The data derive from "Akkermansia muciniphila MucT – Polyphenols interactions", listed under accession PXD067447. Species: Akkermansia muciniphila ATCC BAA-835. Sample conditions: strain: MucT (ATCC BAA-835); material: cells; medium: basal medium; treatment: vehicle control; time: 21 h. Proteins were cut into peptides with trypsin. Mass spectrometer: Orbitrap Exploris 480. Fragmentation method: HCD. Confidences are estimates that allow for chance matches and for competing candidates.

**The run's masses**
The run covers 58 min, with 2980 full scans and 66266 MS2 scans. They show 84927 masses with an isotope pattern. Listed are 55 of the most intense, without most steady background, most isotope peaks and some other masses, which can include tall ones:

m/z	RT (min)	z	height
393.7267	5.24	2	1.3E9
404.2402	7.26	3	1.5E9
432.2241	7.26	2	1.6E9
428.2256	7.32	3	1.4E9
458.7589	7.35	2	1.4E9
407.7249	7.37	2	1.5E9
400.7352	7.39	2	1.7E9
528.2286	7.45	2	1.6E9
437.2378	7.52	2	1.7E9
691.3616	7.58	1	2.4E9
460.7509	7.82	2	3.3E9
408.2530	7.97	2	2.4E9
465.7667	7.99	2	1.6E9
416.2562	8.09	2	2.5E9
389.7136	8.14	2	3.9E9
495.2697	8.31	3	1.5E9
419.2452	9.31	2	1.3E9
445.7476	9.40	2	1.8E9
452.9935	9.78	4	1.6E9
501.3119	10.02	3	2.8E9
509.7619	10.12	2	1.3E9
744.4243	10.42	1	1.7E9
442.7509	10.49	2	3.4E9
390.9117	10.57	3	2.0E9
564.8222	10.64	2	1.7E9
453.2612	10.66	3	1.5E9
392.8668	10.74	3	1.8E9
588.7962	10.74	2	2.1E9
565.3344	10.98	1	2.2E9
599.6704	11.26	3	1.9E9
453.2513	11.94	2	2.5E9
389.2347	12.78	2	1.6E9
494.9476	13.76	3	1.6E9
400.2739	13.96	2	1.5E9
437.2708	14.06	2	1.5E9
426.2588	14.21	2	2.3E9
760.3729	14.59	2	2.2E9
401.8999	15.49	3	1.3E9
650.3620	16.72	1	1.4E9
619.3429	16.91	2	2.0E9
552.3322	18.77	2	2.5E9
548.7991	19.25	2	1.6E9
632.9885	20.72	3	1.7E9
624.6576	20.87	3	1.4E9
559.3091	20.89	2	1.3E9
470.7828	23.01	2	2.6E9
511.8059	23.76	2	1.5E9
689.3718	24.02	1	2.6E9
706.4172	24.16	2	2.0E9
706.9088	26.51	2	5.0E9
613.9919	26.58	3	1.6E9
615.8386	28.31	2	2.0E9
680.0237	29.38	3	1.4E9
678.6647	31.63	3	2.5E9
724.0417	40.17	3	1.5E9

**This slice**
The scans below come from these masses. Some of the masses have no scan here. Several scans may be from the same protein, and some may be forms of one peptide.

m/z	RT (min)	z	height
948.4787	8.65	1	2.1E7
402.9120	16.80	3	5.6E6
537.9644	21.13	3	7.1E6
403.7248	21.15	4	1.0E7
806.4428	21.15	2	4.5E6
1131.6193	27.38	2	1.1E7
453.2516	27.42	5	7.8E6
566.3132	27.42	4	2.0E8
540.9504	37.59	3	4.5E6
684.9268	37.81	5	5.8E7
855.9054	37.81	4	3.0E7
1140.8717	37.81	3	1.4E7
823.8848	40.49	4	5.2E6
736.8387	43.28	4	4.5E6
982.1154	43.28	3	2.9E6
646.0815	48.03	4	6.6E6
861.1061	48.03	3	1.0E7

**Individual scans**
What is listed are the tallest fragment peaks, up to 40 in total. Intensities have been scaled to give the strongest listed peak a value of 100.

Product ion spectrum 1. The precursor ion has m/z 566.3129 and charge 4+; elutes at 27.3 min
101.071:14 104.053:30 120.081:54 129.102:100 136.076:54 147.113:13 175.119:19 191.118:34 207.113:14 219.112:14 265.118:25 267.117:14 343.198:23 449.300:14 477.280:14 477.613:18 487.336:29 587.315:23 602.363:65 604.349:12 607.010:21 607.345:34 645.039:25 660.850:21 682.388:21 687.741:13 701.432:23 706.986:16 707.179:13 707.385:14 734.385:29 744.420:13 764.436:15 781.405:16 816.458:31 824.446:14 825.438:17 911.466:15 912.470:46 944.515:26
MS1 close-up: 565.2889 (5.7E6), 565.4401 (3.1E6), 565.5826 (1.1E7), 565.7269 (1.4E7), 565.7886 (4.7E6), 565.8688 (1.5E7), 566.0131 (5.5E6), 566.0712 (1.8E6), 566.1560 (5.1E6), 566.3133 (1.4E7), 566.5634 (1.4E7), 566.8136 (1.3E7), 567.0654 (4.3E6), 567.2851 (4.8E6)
Ranked matches:
#1 KVDPNKIFFTQQDVDALKR - confident
From: Carboxyl-terminal protease (Amuc_1631, B2UM07)
Matched peaks:
602.363 y5
120.081 F immonium
816.458 y7
734.385 y12++
487.336 y4
944.515 y8
701.432 y6
587.315 y10++
343.198 b3
660.850 y11++
682.388 b6
175.119 y1
781.405 b13++
101.071 Q immonium

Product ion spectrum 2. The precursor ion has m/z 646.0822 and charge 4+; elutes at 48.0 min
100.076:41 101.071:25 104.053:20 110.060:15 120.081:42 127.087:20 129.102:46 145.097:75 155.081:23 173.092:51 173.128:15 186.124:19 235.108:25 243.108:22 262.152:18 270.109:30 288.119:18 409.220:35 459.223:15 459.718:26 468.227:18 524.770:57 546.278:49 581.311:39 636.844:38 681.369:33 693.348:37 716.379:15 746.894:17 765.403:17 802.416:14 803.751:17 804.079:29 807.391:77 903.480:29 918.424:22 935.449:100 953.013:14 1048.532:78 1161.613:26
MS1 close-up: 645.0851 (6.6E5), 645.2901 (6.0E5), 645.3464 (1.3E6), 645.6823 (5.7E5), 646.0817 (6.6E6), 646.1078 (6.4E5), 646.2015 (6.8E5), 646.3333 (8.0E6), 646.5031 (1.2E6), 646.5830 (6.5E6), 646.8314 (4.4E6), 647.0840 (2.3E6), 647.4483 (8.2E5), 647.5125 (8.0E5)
Ranked matches:
#1 ATDFNQVGKQMSLLLQNFHFSR - confident
From: Carboxyl-terminal protease (Amuc_1631, B2UM07)
Matched peaks:
935.449 y7
1048.532 y8
807.391 y6
145.097 a2
524.770 y8++
173.092 b2
546.278 y4
120.081 F immonium
581.311 y9++
693.348 y5
409.220 y3
681.369 y11++
270.109 b3-H2O
903.480 y15++
804.079 y20+++ iso1
459.718 y7-NH3++
1161.613 y9
101.071 Q immonium
235.108 internal-FS
155.081 b2-H2O
918.424 y7-NH3
243.108 internal-NQ
104.053 M immonium
186.124 internal-GK
288.119 b3
262.152 y2
468.227 y7++
765.403 y19+++
803.751 y20+++
746.894 y12++
459.223 y7-H2O++
716.379 y18+++
953.013 y16++

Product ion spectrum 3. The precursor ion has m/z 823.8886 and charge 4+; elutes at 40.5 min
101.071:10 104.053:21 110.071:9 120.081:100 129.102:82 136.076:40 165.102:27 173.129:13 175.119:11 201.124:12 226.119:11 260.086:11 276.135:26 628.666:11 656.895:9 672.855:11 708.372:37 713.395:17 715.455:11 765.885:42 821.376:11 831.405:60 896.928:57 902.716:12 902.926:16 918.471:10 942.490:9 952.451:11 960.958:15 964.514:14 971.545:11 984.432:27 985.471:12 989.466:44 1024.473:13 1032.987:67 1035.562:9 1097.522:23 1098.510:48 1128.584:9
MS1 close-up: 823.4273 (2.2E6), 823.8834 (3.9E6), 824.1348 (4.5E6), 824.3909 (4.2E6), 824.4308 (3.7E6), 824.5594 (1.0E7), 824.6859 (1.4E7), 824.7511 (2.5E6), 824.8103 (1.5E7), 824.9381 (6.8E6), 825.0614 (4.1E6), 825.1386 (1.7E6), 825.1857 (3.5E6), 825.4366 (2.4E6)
Ranked matches:
#1 YGKELDDYLMSGQMMDAAQAMHALYRQR - probable
From: Carboxyl-terminal protease (Amuc_1631, B2UM07)
Matched peaks:
1032.987 y18++
831.405 y14++
896.928 y15++
1098.510 y19++
989.466 y17++
765.885 y13++
136.076 Y immonium
708.372 y12++
984.432 b8
1097.522 b9
104.053 M immonium
960.958 y16++
1024.473 y18-NH3++
952.451 y16-NH3++
821.376 b7
175.119 y1
672.855 y11++
101.071 Q immonium
1128.584 y9-NH3
110.071 H immonium

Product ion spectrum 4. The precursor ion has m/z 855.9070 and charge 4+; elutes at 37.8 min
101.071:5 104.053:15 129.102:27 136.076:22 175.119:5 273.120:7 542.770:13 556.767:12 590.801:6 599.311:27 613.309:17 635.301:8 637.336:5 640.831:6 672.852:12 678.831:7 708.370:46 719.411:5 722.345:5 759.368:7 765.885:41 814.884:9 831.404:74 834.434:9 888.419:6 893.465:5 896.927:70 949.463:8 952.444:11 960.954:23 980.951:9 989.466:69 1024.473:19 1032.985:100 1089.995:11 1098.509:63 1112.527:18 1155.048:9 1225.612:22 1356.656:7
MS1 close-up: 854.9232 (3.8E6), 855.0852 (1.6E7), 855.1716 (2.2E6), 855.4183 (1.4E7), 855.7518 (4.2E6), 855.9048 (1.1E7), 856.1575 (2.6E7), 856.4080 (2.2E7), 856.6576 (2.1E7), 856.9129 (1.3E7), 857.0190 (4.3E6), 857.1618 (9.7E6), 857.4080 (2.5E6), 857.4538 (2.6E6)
Compared with scan 3, the neutral mass is about 128.07 Da heavier. The peaks in common include that scan's y12++, y13++, y14++, y15++, y16++, y17++, y18++ and y19++. Moved by the same mass: that scan's b7 to 949.463 (b8 here), b8 to 1112.527 (b9 here), b9 to 1225.612 (b10 here).
Ranked matches:
#1 KYGKELDDYLMSGQMMDAAQAMHALYRQR - confident
From: Carboxyl-terminal protease (Amuc_1631, B2UM07)
Matched peaks:
1032.985 y18++
831.404 y14++
896.927 y15++
989.466 y17++
1098.509 y19++
708.370 y12++
765.885 y13++
960.954 y16++
136.076 Y immonium
1225.612 b10
1024.473 y18-NH3++
1112.527 b9
613.309 b10++
104.053 M immonium
672.852 y11++
556.767 b9++
952.444 y16-NH3++
1089.995 y19-NH3++
814.884 b14++
1155.048 y20++
980.951 y17-NH3++
834.434 b7
949.463 b8
678.831 b11++
1356.656 b11
273.120 internal-SGQ
888.419 y15-NH3++
101.071 Q immonium
637.336 y10++
719.411 b6
175.119 y1
722.345 b12++

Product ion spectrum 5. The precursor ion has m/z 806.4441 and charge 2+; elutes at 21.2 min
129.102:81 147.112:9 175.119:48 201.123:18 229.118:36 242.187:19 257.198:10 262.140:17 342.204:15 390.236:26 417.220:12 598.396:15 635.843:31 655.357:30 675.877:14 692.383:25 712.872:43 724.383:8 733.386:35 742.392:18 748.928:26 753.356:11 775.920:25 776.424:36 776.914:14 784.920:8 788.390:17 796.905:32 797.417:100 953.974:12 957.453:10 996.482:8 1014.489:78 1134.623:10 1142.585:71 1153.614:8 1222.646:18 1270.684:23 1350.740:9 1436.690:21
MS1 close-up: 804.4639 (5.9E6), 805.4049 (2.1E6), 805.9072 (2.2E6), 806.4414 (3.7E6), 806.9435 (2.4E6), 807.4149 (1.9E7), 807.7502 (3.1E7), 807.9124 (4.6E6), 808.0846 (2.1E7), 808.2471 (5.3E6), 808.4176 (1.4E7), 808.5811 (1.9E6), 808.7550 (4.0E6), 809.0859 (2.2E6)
Ranked matches:
#1 DLLKKGGFTFDKDK - confident
From: Carboxyl-terminal protease (Amuc_1631, B2UM07)
Matched peaks:
129.102 y1-H2O
1014.489 y9
1142.585 y10
229.118 b2
733.386 b13++
635.843 y11++
390.236 y3
748.928 y13++
692.383 y12++
1270.684 y11
242.187 internal-LK
201.123 a2
1222.646 b11
262.140 y2
598.396 b5
342.204 b3
675.877 b12++
257.198 internal-KK
1350.740 b12
147.112 y1
724.383 b13-H2O++
996.482 y9-H2O

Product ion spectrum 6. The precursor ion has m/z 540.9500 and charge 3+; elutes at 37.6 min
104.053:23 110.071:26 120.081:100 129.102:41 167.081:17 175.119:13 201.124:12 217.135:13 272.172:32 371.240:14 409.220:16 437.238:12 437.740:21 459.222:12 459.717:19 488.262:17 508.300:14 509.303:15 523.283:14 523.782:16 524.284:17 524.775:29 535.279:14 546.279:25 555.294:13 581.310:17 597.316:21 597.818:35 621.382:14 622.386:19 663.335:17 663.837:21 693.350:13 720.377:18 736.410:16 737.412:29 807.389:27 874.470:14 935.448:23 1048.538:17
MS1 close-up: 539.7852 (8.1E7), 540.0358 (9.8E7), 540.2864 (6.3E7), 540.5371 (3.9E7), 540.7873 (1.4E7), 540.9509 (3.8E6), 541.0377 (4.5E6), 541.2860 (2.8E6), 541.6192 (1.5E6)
Against scan 2, this peptide measures about 960.47 Da lighter. The peaks in common include that scan's y3, y4, y5, y6, y7, y8, y8++ and y9++.
Ranked matches:
#1 QMSLLLQNFHFSR - confident
From: Carboxyl-terminal protease (Amuc_1631, B2UM07)
Matched peaks:
120.081 F immonium
524.775 y8++
807.389 y6
110.071 H immonium
546.279 y4
935.448 y7
104.053 M immonium
459.717 y7-NH3++
581.310 y9++
1048.538 y8
409.220 y3
535.279 precursor-NH3+++
555.294 b5-H2O
693.350 y5
175.119 y1
459.222 y7-H2O++
201.124 internal-SL
Looks chimeric with: AKEPFFLMFATHDIHVPR, charge 4, m/z 539.78; its peaks: y2 272.172, y3 371.240, y4 508.300, y5 621.382, b6 720.377, y6 736.410

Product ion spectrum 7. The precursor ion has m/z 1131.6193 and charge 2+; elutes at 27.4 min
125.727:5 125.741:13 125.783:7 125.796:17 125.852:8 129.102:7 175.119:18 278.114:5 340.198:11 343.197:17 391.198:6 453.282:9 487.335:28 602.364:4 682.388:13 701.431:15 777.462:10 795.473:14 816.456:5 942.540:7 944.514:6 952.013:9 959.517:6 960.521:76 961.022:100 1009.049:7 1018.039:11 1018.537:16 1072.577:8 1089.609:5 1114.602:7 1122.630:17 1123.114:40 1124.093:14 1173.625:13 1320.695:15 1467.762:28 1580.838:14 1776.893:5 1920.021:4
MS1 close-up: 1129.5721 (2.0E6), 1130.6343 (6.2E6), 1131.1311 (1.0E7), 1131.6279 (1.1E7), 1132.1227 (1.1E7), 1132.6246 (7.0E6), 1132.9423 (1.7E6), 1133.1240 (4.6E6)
The same neutral mass as scan 1, at another charge and at about the same time. Shared peaks include that scan's b3, b6, y1, y4, y5, y6, y7 and y8.
Ranked matches:
#1 KVDPNKIFFTQQDVDALKR - confident
From: Carboxyl-terminal protease (Amuc_1631, B2UM07)
Matched peaks:
961.022 y16++ iso1
960.521 y16++
1123.114 precursor-NH3++
1467.762 y12
487.335 y4
175.119 y1
343.197 b3
1018.537 y17++ iso1
1320.695 y11
701.431 y6
795.473 b7
1580.838 y13
1173.625 y10
682.388 b6
1018.039 y17++
340.198 internal-PNK
777.462 b7-H2O
952.013 y16-NH3++
453.282 internal-PNKI
1072.577 y9
942.540 b8
944.514 y8
1089.609 b9
816.456 y7
602.364 y5
1920.021 y16

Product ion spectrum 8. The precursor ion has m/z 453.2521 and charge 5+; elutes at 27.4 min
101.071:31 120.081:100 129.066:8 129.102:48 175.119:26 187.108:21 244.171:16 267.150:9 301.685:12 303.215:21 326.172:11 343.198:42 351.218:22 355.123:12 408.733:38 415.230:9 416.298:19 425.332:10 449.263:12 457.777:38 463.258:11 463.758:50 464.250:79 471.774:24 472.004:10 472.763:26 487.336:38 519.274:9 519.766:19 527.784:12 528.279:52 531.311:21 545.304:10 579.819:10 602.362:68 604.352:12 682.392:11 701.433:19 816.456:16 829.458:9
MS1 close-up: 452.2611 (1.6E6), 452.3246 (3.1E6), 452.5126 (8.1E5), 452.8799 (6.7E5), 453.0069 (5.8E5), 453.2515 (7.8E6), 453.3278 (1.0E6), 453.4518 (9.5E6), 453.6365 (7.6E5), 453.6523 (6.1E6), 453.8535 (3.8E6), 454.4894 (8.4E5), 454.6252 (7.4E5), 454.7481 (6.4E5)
The same neutral mass as scan 7, at another charge and at about the same time. Shared peaks include that scan's b3, b6, y1, y4, y5, y6 and y7.
Ranked matches:
#1 KVDPNKIFFTQQDVDALKR - confident
From: Carboxyl-terminal protease (Amuc_1631, B2UM07)
Matched peaks:
120.081 F immonium
464.250 y8-NH3++
602.362 y5
528.279 y9-NH3++
463.758 y8-H2O++
343.198 b3
408.733 y7++
487.336 y4
101.071 Q immonium
472.763 y8++
175.119 y1
471.774 b8++
351.218 y6++
303.215 y2
416.298 y3
701.433 y6
244.171 y4++
816.456 y7
527.784 y9-H2O++
301.685 y5++
463.258 b8-NH3++
326.172 b3-NH3
682.392 b6
545.304 b9++

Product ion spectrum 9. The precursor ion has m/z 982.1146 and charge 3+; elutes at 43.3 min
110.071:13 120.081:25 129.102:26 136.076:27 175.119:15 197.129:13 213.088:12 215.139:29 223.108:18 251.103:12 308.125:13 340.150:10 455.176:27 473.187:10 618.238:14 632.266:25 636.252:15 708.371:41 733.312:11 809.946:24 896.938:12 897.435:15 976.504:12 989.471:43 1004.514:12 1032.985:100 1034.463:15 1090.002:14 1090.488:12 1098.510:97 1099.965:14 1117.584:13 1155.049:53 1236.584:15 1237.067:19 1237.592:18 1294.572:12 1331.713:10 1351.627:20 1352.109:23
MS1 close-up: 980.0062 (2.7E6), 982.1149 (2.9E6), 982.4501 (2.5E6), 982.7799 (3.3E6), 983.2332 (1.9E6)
Relative to scan 3, this peptide measures about 348.20 Da lighter. The peaks in common include that scan's y1, y12++, y15++, y17++, y18++ and y19++.
Ranked matches:
#1 ELDDYLMSGQMMDAAQAMHALYRQR - probable
From: Carboxyl-terminal protease (Amuc_1631, B2UM07)
Matched peaks:
1032.985 y18++
1098.510 y19++
1155.049 y20++
989.471 y17++
708.371 y12++
215.139 a2
136.076 Y immonium
455.176 b4-H2O
1351.627 y23++
897.435 y15++ iso1
636.252 b5
1236.584 y21++
175.119 y1
618.238 b5-H2O
1090.002 y19-NH3++
110.071 H immonium
896.938 y15++
340.150 b3-H2O
473.187 b4

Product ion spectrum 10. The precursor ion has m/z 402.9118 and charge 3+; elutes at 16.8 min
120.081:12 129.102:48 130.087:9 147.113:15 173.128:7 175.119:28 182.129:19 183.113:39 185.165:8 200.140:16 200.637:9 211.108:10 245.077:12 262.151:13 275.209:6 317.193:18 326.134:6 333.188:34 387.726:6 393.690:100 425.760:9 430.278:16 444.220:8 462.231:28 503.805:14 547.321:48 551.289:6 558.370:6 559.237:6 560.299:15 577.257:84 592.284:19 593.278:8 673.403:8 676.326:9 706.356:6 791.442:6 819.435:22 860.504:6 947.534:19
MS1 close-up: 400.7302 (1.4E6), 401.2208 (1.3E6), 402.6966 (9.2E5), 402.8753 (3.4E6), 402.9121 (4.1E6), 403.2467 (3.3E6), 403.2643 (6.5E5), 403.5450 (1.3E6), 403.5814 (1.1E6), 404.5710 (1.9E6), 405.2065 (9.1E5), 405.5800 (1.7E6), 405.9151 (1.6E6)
Ranked matches:
#1 ISYARDLLKK - confident
From: Carboxyl-terminal protease (Amuc_1631, B2UM07)
Matched peaks:
547.321 y9++
129.102 y1-H2O
183.113 b2-H2O
819.435 b7
147.113 y1
503.805 y8++
130.087 y1-NH3
173.128 a2
791.442 a7
275.209 y2
706.356 b6

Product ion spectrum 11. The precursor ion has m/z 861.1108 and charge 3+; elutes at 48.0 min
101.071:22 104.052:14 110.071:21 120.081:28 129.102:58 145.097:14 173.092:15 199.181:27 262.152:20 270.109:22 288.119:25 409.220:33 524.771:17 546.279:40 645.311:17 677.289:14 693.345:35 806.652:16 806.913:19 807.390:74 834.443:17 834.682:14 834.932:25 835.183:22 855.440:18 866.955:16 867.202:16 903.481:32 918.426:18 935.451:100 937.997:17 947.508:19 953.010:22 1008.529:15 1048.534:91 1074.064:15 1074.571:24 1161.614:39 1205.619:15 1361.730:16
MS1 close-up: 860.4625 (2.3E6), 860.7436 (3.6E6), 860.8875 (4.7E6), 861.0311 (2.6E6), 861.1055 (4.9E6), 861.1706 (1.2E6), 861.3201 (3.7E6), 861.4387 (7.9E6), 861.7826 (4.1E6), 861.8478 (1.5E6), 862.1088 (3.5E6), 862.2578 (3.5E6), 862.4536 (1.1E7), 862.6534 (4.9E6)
The same neutral mass as scan 2, at another charge and at about the same time. Shared peaks include scan 2's y5, y6, y7, y8, y8++, y9, y15++ and y16++.
Ranked matches:
#1 ATDFNQVGKQMSLLLQNFHFSR - confident
From: Carboxyl-terminal protease (Amuc_1631, B2UM07)
Matched peaks:
935.451 y7
1048.534 y8
807.390 y6
546.279 y4
1161.614 y9
693.345 y5
409.220 y3
903.481 y15++
120.081 F immonium
288.119 b3
1074.571 y18++ iso1
953.010 y16++
270.109 b3-H2O
101.071 Q immonium
110.071 H immonium
262.152 y2
918.426 y7-NH3
524.771 y8++
1361.730 y11
173.092 b2
1008.529 y17-NH3++
1074.064 y18++
145.097 a2
677.289 b6
104.052 M immonium

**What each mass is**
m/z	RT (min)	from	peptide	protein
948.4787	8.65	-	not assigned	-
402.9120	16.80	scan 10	ISYARDLLKK	Carboxyl-terminal protease (B2UM07)
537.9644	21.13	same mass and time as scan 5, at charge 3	DLLKKGGFTFDKDK	Carboxyl-terminal protease (B2UM07)
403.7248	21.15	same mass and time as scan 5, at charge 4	DLLKKGGFTFDKDK	Carboxyl-terminal protease (B2UM07)
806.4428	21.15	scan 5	DLLKKGGFTFDKDK	Carboxyl-terminal protease (B2UM07)
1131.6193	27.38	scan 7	KVDPNKIFFTQQDVDALKR	Carboxyl-terminal protease (B2UM07)
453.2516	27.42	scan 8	KVDPNKIFFTQQDVDALKR	Carboxyl-terminal protease (B2UM07)
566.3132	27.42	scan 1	KVDPNKIFFTQQDVDALKR	Carboxyl-terminal protease (B2UM07)
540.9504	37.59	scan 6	QMSLLLQNFHFSR	Carboxyl-terminal protease (B2UM07)
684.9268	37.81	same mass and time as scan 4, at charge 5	KYGKELDDYLMSGQMMDAAQAMHALYRQR	Carboxyl-terminal protease (B2UM07)
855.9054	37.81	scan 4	KYGKELDDYLMSGQMMDAAQAMHALYRQR	Carboxyl-terminal protease (B2UM07)
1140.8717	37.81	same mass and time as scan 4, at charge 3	KYGKELDDYLMSGQMMDAAQAMHALYRQR	Carboxyl-terminal protease (B2UM07)
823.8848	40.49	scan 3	YGKELDDYLMSGQMMDAAQAMHALYRQR	Carboxyl-terminal protease (B2UM07)
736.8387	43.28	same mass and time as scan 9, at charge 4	ELDDYLMSGQMMDAAQAMHALYRQR	Carboxyl-terminal protease (B2UM07)
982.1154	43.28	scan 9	ELDDYLMSGQMMDAAQAMHALYRQR	Carboxyl-terminal protease (B2UM07)
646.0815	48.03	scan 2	ATDFNQVGKQMSLLLQNFHFSR	Carboxyl-terminal protease (B2UM07)
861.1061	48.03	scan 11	ATDFNQVGKQMSLLLQNFHFSR	Carboxyl-terminal protease (B2UM07)

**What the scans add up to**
- Scans 1, 2, 3, 4, 5, 6, 7, 8, 9, 10 and 11: 8 peptides of Carboxyl-terminal protease (Amuc_1631, B2UM07). These scans cover residues 38-59, 77-124 and 129-147 of its 748 residues.